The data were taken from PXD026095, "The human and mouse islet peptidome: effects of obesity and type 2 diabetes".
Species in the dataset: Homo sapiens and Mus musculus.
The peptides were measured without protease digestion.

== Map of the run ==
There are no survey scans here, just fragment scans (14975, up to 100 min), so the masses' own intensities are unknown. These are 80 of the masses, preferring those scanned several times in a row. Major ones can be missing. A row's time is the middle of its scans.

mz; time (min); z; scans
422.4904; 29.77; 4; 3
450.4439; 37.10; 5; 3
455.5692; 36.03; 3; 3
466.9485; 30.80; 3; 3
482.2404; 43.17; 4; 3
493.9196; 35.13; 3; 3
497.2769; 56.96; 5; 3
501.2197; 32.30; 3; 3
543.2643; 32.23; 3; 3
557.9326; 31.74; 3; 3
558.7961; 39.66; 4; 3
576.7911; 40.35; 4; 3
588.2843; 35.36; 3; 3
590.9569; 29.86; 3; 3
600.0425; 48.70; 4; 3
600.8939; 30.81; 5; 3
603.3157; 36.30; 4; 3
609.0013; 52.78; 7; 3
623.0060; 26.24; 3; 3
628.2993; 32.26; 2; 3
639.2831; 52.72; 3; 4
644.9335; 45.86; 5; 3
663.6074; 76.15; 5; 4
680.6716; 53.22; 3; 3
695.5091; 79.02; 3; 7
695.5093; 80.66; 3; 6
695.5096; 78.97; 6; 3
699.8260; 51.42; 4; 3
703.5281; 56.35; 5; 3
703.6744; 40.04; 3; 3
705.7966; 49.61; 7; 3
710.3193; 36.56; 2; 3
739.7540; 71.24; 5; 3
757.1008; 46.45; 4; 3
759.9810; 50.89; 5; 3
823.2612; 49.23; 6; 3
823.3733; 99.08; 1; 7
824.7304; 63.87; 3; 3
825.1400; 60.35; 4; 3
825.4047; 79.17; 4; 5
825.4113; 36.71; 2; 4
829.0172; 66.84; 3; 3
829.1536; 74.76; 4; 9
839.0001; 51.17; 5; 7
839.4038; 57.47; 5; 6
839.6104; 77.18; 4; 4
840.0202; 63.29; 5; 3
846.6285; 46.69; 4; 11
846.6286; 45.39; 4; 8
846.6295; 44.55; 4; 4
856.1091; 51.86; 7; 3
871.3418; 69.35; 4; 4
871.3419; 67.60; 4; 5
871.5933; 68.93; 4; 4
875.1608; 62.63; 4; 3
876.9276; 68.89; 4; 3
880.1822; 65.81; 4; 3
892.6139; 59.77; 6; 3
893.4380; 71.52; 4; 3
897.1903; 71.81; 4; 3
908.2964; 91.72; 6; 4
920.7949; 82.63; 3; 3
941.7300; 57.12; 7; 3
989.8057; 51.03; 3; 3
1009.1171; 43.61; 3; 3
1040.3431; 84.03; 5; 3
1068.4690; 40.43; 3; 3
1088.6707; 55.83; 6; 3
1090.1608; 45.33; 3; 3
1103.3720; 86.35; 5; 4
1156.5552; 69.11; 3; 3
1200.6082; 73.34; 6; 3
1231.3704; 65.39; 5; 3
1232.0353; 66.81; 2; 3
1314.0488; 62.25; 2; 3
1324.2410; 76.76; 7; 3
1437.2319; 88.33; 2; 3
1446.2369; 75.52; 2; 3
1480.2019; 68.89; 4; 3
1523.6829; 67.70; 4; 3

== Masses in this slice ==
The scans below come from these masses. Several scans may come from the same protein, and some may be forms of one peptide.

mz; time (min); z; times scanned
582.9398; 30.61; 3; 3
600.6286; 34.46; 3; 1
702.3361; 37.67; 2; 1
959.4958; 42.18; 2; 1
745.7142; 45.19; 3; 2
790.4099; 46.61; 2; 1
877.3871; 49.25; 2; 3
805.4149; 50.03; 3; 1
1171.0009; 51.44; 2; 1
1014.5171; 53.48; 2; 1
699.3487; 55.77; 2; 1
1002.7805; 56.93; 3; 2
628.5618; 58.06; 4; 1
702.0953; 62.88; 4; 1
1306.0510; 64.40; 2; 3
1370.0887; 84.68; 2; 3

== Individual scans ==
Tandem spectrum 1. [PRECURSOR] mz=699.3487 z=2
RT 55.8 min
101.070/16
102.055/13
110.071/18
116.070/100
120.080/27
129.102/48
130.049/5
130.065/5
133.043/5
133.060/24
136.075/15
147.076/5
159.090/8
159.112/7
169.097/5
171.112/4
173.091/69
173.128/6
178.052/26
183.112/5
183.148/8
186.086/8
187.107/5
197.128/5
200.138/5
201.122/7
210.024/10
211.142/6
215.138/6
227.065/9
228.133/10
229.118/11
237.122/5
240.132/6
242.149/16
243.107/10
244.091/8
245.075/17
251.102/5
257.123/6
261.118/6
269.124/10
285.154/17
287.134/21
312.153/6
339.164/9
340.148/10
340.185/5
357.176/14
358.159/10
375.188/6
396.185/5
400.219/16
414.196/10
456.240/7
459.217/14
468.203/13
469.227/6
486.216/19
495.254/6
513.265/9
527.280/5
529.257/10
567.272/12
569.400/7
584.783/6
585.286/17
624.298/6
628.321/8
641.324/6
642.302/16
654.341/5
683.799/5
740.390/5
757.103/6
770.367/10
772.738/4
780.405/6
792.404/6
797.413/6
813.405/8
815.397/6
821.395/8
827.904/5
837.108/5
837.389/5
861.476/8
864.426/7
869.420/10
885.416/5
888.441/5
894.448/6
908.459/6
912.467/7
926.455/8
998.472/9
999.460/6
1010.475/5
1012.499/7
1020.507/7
Peaks accounted for: imm(Q) = 101.070; a1 = 102.055; y1 = 116.070; y2 = 173.091; b2-H2O = 227.065; int LGG = 228.133; b2 = 245.075; y4-H2O = 269.124; int QVG = 285.154; y4 = 287.134; b3-H2O = 340.148; int DLQ = 357.176; b3 = 358.159; y5 = 400.219; int GQVE = 414.196; int DLQV = 456.240; b4-H2O = 468.203; b4 = 486.216; y6 = 529.257; b5-H2O = 567.272; b5 = 585.286; b6-H2O = 624.298; y7 = 628.321; b6 = 642.302; b7 = 770.367; y9 = 813.405; b8 = 869.420; y10-H2O = 894.448; y10 = 912.467; b9 = 998.472
Sequence: EDLQVGQVELGGGP
Reliability: 0.99

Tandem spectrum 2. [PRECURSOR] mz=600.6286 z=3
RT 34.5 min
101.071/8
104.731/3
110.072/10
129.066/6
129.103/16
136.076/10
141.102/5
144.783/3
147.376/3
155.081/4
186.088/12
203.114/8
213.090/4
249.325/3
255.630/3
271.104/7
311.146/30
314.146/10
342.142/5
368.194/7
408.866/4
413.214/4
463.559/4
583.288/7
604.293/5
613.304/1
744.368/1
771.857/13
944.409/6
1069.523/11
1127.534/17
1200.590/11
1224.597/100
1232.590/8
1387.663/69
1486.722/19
Peaks accounted for: a2 = 101.071; imm(H) = 110.072; b2 = 129.066; imm(Y) = 136.076; int PG = 155.081; b3 = 186.088; y2 = 271.104; b4 = 314.146; y3 = 342.142; b5 = 413.214; y12-NH3^2 = 604.293; y11 = 1127.534; y12 = 1224.597; y13 = 1387.663; y14 = 1486.722
Sequence: AGGQVYPGEASRVSVADH
Reliability: 0.90

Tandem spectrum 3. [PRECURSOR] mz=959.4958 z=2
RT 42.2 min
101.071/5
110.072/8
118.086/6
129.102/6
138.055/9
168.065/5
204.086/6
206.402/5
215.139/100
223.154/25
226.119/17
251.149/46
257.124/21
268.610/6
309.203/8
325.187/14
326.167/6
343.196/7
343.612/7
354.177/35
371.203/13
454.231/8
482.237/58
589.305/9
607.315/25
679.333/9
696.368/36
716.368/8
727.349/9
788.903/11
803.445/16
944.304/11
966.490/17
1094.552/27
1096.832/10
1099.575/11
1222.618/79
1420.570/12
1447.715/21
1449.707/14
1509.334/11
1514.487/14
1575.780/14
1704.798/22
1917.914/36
Peaks accounted for: imm(Q) = 101.071; imm(H) = 110.072; y1 = 118.086; y2 = 215.139; a2 = 223.154; int QP = 226.119; b2 = 251.149; int QQ = 257.124; y3-H2O = 325.187; y3-NH3 = 326.167; y3 = 343.196; int QQP = 354.177; y4-NH3 = 454.231; b6-H2O = 589.305; b6 = 607.315; y6-NH3 = 679.333; y6 = 696.368; b8 = 803.445; b9 = 966.490; b10 = 1094.552; b11 = 1222.618; b13 = 1447.715; b14 = 1575.780
Sequence: HIPTSAPVYQQPQQQPV
Reliability: 0.99

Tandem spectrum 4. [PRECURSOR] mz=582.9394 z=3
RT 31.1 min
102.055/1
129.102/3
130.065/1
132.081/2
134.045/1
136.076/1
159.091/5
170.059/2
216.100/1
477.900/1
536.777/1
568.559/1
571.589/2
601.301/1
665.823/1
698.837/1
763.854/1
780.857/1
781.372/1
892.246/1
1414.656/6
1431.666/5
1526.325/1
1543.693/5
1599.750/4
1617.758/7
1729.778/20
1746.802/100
Peaks accounted for: imm(E) = 102.055; imm(W) = 159.091; y11^3 = 477.900; y8^2 = 536.777; y9^2 = 601.301; y10^2 = 665.823; y12^2 = 780.857; y11-NH3 = 1414.656; y11 = 1431.666; y12-NH3 = 1543.693; b12 = 1599.750; precursor = 1746.802
Sequence: WETEERPRTREEE
Reliability: 0.99

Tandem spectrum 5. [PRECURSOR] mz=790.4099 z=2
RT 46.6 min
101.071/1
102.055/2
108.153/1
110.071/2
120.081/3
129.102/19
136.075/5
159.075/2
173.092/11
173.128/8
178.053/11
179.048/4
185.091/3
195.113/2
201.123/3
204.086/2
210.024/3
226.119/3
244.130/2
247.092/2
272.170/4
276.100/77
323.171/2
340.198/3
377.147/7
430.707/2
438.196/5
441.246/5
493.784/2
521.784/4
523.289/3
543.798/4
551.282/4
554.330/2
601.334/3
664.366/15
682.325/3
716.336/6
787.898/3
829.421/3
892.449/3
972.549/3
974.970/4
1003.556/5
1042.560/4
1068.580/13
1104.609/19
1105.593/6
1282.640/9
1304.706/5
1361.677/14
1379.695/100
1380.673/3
Peaks accounted for: a2 = 173.128; y1 = 179.048; int PP = 195.113; b2 = 201.123; int PAG = 226.119; y2 = 276.100; int PPAG = 323.171; int PNK = 340.198; y3 = 377.147; int PPAGD = 438.196; int PNKT = 441.246; b6 = 523.289; int PPAGDI = 551.282; y6 = 716.336; y7 = 829.421; y12 = 1282.640; b13 = 1304.706; y13-H2O = 1361.677; y13 = 1379.695
Sequence: SLPPAGDILPNKTPC(cam)
Reliability: 0.99

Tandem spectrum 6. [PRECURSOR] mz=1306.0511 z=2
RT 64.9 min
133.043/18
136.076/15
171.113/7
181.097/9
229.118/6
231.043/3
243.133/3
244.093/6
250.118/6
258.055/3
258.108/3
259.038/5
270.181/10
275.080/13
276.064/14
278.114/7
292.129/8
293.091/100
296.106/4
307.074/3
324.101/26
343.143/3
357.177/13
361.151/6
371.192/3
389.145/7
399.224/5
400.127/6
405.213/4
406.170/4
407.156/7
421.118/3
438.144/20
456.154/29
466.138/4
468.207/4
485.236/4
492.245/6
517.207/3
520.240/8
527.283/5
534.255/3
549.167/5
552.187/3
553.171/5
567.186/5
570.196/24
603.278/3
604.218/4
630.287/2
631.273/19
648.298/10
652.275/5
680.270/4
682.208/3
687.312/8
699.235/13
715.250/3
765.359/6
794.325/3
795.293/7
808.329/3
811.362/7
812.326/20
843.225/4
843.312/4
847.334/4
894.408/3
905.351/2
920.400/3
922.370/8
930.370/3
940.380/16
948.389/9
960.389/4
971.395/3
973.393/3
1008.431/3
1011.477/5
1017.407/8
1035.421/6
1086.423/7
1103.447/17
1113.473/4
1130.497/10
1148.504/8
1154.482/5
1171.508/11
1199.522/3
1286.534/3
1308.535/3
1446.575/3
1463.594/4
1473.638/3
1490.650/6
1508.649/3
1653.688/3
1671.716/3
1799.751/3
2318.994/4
Peaks accounted for: imm(C(cam)) = 133.043; imm(Y) = 136.076; b2 = 171.113; int VE = 229.118; int LE = 243.133; int EN = 244.093; int NY-CO = 250.118; int EQ = 258.108; b3 = 270.181; y2-H2O = 275.080; y2-NH3 = 276.064; int NY = 278.114; int YQ = 292.129; y2 = 293.091; int YC(cam)-CO = 296.106; int YC(cam) = 324.101; int SIC(cam)-H2O = 343.143; int VEQ = 357.177; int SIC(cam) = 361.151; int QLE = 371.192; int ENY-H2O = 389.145; b4 = 399.224; int LYQ = 405.213; int ENY = 407.156; y3-H2O = 438.144; y3 = 456.154; int QLEN = 485.236; int SLYQ = 492.245; int VEQC(cam) = 517.207; int LENY = 520.240; b5 = 527.283; int YQLE = 534.255; y4-H2O = 552.187; y4-NH3 = 553.171; int ENYC(cam) = 567.186; y4 = 570.196; y5-NH3 = 682.208; b6 = 687.312; y5 = 699.235; y6-NH3 = 795.293; y6 = 812.326; a8 = 920.400; y7-H2O = 922.370; y7 = 940.380; b8 = 948.389; b9-H2O = 1017.407; b9 = 1035.421; y8-NH3 = 1086.423; y8 = 1103.447; b10-H2O = 1130.497; b10 = 1148.504; y10-NH3 = 1286.534; b11 = 1308.535; y11-NH3 = 1446.575; y11 = 1463.594; b13-H2O = 1490.650; b13 = 1508.649; b14 = 1671.716; b19 = 2318.994
Sequence: GIVEQC(cam)C(cam)TSIC(cam)SLYQLENYC(cam)N
Reliability: 0.99

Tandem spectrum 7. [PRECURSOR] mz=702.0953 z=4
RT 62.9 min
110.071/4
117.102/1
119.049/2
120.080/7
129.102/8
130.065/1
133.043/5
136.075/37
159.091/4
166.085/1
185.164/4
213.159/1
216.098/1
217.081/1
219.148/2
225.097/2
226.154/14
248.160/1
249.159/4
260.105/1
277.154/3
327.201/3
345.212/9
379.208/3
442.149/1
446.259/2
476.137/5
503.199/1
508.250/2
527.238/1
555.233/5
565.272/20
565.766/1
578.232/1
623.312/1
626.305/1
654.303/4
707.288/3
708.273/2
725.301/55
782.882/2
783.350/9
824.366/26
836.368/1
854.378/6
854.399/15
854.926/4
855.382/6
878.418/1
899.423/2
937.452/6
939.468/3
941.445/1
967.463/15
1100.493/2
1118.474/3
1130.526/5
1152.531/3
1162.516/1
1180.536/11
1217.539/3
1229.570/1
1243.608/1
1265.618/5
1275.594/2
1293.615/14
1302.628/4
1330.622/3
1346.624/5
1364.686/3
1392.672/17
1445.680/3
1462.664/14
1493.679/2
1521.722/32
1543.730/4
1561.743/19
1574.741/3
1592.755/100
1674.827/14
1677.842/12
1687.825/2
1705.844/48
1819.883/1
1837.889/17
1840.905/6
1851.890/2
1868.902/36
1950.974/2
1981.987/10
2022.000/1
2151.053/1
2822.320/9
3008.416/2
Peaks accounted for: imm(H) = 110.071; imm(F) = 120.080; imm(C(cam)) = 133.043; imm(Y) = 136.075; y1 = 166.085; int LV-CO = 185.164; int LV = 213.159; a2 = 219.148; int SH = 225.097; int LY-CO = 249.159; int VC(cam) = 260.105; int LY = 277.154; y3 = 379.208; int C(cam)GSH = 442.149; int C(cam)GER = 503.199; y4 = 508.250; y5 = 565.272; b5 = 626.305; y6-H2O = 707.288; y6-NH3 = 708.273; y6 = 725.301; y7 = 824.366; b7 = 899.423; y8 = 937.452; a10 = 1152.531; b10-H2O = 1162.516; b10 = 1180.536; a11 = 1265.618; b11-H2O = 1275.594; b11 = 1293.615; a12 = 1364.686; b12 = 1392.672; b13 = 1521.722; b14-H2O = 1574.741; b14 = 1592.755; a15 = 1677.842; b15-H2O = 1687.825; b15 = 1705.844; a16 = 1840.905; b16-NH3 = 1851.890; b16 = 1868.902; b17 = 1981.987
Sequence: FVNQHLC(cam)GSHLVEALYLVC(cam)GERGF
Reliability: 0.99

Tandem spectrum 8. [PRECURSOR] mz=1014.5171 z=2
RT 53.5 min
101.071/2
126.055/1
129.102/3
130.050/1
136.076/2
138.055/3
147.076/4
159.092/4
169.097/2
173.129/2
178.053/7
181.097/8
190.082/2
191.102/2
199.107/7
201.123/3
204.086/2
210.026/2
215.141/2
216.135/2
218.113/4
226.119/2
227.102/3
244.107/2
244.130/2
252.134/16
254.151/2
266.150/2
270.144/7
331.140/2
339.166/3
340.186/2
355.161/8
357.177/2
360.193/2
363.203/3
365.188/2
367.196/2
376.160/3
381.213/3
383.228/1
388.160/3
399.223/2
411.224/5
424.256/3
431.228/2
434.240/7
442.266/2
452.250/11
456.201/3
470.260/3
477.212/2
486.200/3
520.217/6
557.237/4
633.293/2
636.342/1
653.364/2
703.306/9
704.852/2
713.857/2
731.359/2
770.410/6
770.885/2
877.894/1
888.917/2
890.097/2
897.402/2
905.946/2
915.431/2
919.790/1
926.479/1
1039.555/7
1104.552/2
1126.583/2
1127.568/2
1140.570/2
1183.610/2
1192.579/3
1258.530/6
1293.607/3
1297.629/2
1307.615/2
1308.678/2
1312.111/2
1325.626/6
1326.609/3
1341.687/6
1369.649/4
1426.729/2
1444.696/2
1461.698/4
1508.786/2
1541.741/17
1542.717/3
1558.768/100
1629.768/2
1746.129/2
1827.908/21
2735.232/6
Peaks accounted for: imm(W) = 159.092; int AP = 169.097; a2 = 173.129; int PT-H2O = 181.097; y2 = 190.082; int PT = 199.107; b2 = 201.123; int GW = 244.107; int PTA-H2O = 252.134; int APP = 266.150; int PTA = 270.144; int SGW = 331.140; int PTAP = 367.196; y3 = 376.160; b4-H2O = 381.213; int LPTA = 383.228; int SGWG = 388.160; b4 = 399.223; a5 = 442.266; b5-H2O = 452.250; b5 = 470.260; y5 = 520.217; y6 = 633.293; y14^2 = 731.359; y15-H2O^2 = 770.885; y18-NH3^2 = 905.946; y11 = 1192.579; y12 = 1293.607; y14-NH3 = 1444.696; y14 = 1461.698; y15-NH3 = 1541.741; y15 = 1558.768; y18 = 1827.908
Sequence: SLPTAPPATGTKC(cam)LISGWGN
Reliability: 0.99

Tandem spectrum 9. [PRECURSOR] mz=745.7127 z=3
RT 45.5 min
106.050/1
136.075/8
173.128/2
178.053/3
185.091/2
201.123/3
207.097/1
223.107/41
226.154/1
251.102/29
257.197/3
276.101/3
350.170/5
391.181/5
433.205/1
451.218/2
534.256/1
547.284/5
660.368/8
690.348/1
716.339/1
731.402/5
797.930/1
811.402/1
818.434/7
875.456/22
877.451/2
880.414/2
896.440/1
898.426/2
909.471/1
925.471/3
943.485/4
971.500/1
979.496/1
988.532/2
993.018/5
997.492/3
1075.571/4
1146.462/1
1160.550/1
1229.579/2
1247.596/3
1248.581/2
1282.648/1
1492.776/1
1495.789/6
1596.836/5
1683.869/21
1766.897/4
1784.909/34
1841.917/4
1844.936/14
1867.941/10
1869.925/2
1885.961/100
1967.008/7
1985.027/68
Peaks accounted for: y1 = 106.050; imm(Y) = 136.075; int VT-CO = 173.128; int PS = 185.091; int VT = 201.123; y2 = 207.097; a2 = 223.107; b2 = 251.102; b3 = 350.170; y4 = 391.181; b4-H2O = 433.205; b4 = 451.218; b5-H2O = 534.256; y5 = 547.284; y6 = 660.368; y7 = 731.402; y8 = 818.434; y9 = 875.456; b8 = 896.440; y18^2 = 943.485; b18^2 = 971.500; y10 = 988.532; y19^2 = 993.018; b9 = 997.492; y11 = 1075.571; b10 = 1160.550; b11-H2O = 1229.579; b11 = 1247.596; y14 = 1495.789; y15 = 1596.836; y16 = 1683.869; y17-H2O = 1766.897; y17 = 1784.909; b17 = 1844.936; y18-H2O = 1867.941; y18 = 1885.961; y19-H2O = 1967.008; y19 = 1985.027
Sequence: SYVTTSTRTYSLGSALRPSTS
Reliability: 0.99

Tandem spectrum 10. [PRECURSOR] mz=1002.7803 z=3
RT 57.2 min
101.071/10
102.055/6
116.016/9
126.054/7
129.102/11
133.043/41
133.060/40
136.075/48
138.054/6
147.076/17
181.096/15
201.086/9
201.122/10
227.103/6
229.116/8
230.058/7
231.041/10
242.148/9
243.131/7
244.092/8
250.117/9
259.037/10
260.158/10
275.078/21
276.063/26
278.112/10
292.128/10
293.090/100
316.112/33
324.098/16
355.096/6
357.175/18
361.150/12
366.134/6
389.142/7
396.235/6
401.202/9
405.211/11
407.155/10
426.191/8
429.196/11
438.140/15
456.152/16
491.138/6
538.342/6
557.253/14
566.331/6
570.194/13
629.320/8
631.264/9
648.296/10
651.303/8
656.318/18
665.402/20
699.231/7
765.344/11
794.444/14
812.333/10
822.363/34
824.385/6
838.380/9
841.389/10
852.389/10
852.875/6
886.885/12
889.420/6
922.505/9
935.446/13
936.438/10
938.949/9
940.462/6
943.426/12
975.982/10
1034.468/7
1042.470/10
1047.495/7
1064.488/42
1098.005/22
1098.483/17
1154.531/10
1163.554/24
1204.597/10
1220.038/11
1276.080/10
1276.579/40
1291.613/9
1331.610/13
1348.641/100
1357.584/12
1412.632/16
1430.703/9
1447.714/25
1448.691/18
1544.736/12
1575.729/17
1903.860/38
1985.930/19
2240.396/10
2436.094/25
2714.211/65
Against scan 6, this peptide measures about 395.23 Da heavier. Recurring here: that scan's y2, y3, y4, y5 and y6. Moved by the same mass: scan 6's b2 to 566.331 (b5 here), b3 to 665.402 (b6 here), b4 to 794.444 (b7 here), b5 to 922.505 (b8 here), b13 to 1903.860 (b16 here).
Peaks accounted for: imm(Q) = 101.071; imm(E) = 102.055; imm(C(cam)) = 133.043; y1 = 133.060; imm(Y) = 136.075; y2-H2O = 275.078; y2-NH3 = 276.063; y2 = 293.090; int VEQ = 357.175; int SIC(cam) = 361.150; int ENY-H2O = 389.142; b3 = 396.235; int LYQ = 405.211; int ENY = 407.155; y3-H2O = 438.140; y3 = 456.152; a5 = 538.342; b5 = 566.331; y4 = 570.194; b6 = 665.402; y5 = 699.231; b7 = 794.444; y6 = 812.333; b14^2 = 852.389; b15-H2O^2 = 886.885; b8 = 922.505; b16-H2O^2 = 943.426; b18^2 = 1098.005; b19^2 = 1154.531; b21^2 = 1276.080; b12-H2O = 1412.632; b16 = 1903.860; b22 = 2714.211
Sequence: (pyro)-QKRGIVEQC(cam)C(cam)TSIC(cam)SLYQLENYC(cam)N
Reliability: 0.99

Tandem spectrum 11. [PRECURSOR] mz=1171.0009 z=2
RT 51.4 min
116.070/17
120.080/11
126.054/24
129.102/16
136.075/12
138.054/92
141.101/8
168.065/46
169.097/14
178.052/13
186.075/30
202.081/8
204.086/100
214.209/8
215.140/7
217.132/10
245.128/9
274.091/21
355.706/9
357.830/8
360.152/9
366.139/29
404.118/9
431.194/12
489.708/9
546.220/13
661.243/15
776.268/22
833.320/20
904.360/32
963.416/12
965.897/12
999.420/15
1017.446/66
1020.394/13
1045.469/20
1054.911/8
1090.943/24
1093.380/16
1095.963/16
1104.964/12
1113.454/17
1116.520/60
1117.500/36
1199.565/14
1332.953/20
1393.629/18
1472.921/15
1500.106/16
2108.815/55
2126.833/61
Peaks accounted for: y1 = 116.070; imm(F) = 120.080; imm(Y) = 136.075; a2 = 141.101; b2 = 169.097; y2 = 215.140; int PFD = 360.152; b4 = 431.194; b5 = 546.220; b6 = 661.243; b7 = 776.268; b8 = 904.360; b9 = 1017.446; b19-H2O^2 = 1054.911; b20-NH3^2 = 1104.964; b20^2 = 1113.454; b10 = 1116.520; b13 = 1393.629; b19-H2O = 2108.815; b19 = 2126.833
Sequence: APFDDDDKIVGGYNC(cam)EENSVP
Reliability: 0.99

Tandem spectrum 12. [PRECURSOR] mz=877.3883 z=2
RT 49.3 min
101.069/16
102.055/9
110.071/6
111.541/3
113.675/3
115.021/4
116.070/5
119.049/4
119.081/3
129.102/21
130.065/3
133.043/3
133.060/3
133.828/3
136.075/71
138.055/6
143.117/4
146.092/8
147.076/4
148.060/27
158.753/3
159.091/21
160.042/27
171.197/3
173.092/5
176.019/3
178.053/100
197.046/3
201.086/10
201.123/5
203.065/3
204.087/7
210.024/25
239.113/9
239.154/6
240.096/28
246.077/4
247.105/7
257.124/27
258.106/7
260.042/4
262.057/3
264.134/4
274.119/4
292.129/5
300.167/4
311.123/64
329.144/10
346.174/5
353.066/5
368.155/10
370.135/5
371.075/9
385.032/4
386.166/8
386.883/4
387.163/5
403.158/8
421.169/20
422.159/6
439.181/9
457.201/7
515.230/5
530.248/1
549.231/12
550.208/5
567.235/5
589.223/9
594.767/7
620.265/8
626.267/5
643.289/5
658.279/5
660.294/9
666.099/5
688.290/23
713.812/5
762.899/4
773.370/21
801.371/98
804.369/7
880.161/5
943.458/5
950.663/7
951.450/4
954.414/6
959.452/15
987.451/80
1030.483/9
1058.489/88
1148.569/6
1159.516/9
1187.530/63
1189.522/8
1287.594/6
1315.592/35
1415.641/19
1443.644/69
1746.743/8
Peaks accounted for: imm(Q) = 101.069; imm(E) = 102.055; imm(Y) = 136.075; y1 = 148.060; imm(W) = 159.091; int AE-CO = 173.092; int AE = 201.086; b2 = 203.065; int EQ-H2O = 240.096; int QQ = 257.124; int EQ = 258.106; int QY-CO = 264.134; int QY = 292.129; y2 = 311.123; int AEQ = 329.144; int EQQ-H2O = 368.155; int EQQ = 386.166; int DDR = 387.163; y3-H2O = 421.169; y3-NH3 = 422.159; y3 = 439.181; int AEQQ = 457.201; y4-H2O = 549.231; y4-NH3 = 550.208; y4 = 567.235; b5 = 589.223; a6 = 660.294; b6 = 688.290; b12-NH3^2 = 713.812; b7 = 801.371; a8 = 959.452; b8 = 987.451; b9 = 1058.489; b10 = 1187.530; a11 = 1287.594; b11 = 1315.592; b12 = 1443.644
Sequence: SDDDRVIWAEQQYE
Reliability: 0.99

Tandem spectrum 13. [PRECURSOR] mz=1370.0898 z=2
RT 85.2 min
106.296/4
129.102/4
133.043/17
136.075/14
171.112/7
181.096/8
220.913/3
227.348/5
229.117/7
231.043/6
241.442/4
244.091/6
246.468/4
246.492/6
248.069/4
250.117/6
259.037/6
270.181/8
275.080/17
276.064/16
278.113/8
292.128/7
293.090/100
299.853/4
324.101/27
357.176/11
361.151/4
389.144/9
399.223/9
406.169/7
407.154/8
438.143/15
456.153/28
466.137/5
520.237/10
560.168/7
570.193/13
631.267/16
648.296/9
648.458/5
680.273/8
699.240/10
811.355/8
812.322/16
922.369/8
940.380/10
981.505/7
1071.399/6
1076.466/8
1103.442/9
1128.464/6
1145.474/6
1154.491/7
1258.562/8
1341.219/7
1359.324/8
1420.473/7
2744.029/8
Peaks accounted for: no assignments
Sequence: unknown

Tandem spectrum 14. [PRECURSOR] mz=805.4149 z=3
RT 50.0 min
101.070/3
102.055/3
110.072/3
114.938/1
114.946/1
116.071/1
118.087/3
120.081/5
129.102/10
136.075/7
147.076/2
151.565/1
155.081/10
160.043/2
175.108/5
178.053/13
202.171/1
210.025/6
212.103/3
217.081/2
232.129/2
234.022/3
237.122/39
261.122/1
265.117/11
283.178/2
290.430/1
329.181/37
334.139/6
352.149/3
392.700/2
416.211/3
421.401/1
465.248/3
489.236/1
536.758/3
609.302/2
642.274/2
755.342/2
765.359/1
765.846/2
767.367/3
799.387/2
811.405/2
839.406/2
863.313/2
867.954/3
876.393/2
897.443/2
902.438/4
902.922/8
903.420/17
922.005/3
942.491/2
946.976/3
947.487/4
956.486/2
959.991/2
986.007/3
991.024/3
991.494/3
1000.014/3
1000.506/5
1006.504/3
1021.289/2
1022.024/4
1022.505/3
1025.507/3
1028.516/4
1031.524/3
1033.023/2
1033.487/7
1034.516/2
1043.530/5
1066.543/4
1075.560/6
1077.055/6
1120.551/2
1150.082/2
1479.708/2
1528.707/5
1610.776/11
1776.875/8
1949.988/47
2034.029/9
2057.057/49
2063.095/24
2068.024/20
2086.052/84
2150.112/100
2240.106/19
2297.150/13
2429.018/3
Peaks accounted for: y1 = 118.087; imm(Y) = 136.075; int PG = 155.081; y2 = 175.108; int PGG = 212.103; y3 = 232.129; a2 = 237.122; b2 = 265.117; y4 = 329.181; b3-H2O = 334.139; b3 = 352.149; y5 = 416.211; b12-NH3^2 = 609.302; y16^2 = 811.405; y17^2 = 867.954; b18-H2O^2 = 947.487; b18^2 = 956.486; b19-H2O^2 = 991.024; b19-NH3^2 = 991.494; b19^2 = 1000.014; b20-H2O^2 = 1034.516; b20^2 = 1043.530; y22-H2O^2 = 1066.543; y22^2 = 1075.560; b22^2 = 1120.551; y20 = 1949.988; y21 = 2063.095; b20-H2O = 2068.024; b20 = 2086.052; y22 = 2150.112; b22 = 2240.106; b23 = 2297.150
Sequence: TYSLGSALRPSTSRSLYASSPGGV
Reliability: 0.90

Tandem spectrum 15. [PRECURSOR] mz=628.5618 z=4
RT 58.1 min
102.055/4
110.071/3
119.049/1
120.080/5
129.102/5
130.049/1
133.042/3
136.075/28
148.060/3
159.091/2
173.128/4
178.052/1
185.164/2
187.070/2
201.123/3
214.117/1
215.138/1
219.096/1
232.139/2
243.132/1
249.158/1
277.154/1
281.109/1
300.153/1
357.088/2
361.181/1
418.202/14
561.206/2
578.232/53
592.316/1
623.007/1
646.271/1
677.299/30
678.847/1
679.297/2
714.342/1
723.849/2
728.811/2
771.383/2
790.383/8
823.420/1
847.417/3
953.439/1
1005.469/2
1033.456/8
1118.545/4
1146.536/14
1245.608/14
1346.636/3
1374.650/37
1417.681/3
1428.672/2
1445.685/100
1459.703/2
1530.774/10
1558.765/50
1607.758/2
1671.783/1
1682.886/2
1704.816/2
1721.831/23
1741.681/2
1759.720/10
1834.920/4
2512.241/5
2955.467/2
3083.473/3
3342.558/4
Peaks accounted for: imm(E) = 102.055; imm(H) = 110.071; imm(C(cam)) = 133.042; imm(Y) = 136.075; int GE = 187.070; b2 = 214.117; y2 = 232.139; int LY-CO = 249.158; int LY = 277.154; y5-NH3^2 = 281.109; int VEA = 300.153; y3 = 361.181; y4 = 418.202; y5-NH3 = 561.206; y5 = 578.232; b5 = 592.316; y6 = 677.299; b13-H2O^2 = 714.342; y7 = 790.383; y8 = 953.439; b9 = 1033.456; a10 = 1118.545; b10 = 1146.536; b11 = 1245.608; b12 = 1374.650; b13-NH3 = 1428.672; b13 = 1445.685; a14 = 1530.774; b14 = 1558.765; b15-NH3 = 1704.816; b15 = 1721.831; b16 = 1834.920
Sequence: VNQHLC(cam)GSHLVEALYLVC(cam)GERG
Reliability: 0.99

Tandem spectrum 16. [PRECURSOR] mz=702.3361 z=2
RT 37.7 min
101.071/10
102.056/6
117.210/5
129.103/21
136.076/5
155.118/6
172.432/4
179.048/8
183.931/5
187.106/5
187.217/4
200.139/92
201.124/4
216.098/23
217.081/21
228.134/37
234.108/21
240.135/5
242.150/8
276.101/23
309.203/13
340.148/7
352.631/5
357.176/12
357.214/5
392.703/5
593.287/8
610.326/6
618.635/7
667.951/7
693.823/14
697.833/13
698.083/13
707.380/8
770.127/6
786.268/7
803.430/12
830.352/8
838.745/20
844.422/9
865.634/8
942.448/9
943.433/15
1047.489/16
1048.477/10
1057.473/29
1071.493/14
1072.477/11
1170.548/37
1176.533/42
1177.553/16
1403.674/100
Peaks accounted for: imm(Q) = 101.071; imm(E) = 102.056; a2 = 200.139; y2-H2O = 216.098; y2-NH3 = 217.081; b2 = 228.134; y2 = 234.108; int QI = 242.150; b3-NH3 = 340.148; b3 = 357.176; precursor-NH3^2 = 693.823; y7 = 803.430; y9 = 1047.489; b9 = 1057.473; b10 = 1170.548; y10 = 1176.533
Sequence: NIEDEAKEQIQS
Reliability: 0.90

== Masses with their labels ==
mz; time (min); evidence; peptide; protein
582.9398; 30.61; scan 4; WETEERPRTREEE; PRDX4
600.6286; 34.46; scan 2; AGGQVYPGEASRVSVADH; PRDX4
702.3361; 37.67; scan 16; NIEDEAKEQIQS; ASPH
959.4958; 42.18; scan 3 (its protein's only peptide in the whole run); HIPTSAPVYQQPQQQPV; LASP1 (rests on one peptide)
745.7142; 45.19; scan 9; SYVTTSTRTYSLGSALRPSTS; VIM
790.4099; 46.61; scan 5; SLPPAGDILPNKTPC(cam); CELA3A
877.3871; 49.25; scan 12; SDDDRVIWAEQQYE; PCSK1
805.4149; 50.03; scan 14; TYSLGSALRPSTSRSLYASSPGGV; VIM
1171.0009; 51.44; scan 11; APFDDDDKIVGGYNC(cam)EENSVP; PRSS1
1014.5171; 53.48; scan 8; SLPTAPPATGTKC(cam)LISGWGN; PRSS1
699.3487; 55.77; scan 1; EDLQVGQVELGGGP; INS
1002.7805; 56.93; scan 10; (pyro)-QKRGIVEQC(cam)C(cam)TSIC(cam)SLYQLENYC(cam)N; INS
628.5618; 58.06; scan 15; VNQHLC(cam)GSHLVEALYLVC(cam)GERG; INS (or a close relative)
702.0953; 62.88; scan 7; FVNQHLC(cam)GSHLVEALYLVC(cam)GERGF; INS (or a close relative)
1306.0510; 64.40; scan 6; GIVEQC(cam)C(cam)TSIC(cam)SLYQLENYC(cam)N; INS
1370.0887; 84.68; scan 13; unknown; -

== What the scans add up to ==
- Scans 1, 6, 7, 10 and 15: 5 peptides of Insulin (INS, P01308, Homo sapiens). These scans cover residues 25-48, 59-72 and 87-110 of its 110 residues. 2 of the peptides could also come from a close relative.
- Scans 2 and 4: 2 peptides of Peroxiredoxin-4 (PRDX4, Q13162, Homo sapiens). These scans cover residues 38-50 and 55-72 of its 271 residues.
- Scans 8 and 11: 2 peptides of Serine protease 1 (PRSS1, P07477, Homo sapiens). These scans cover residues 16-36 and 127-146 of its 247 residues.
- Scans 9 and 14: 2 peptides of Vimentin (VIM, P08670, Homo sapiens). These scans cover residues 29-60 of its 466 residues.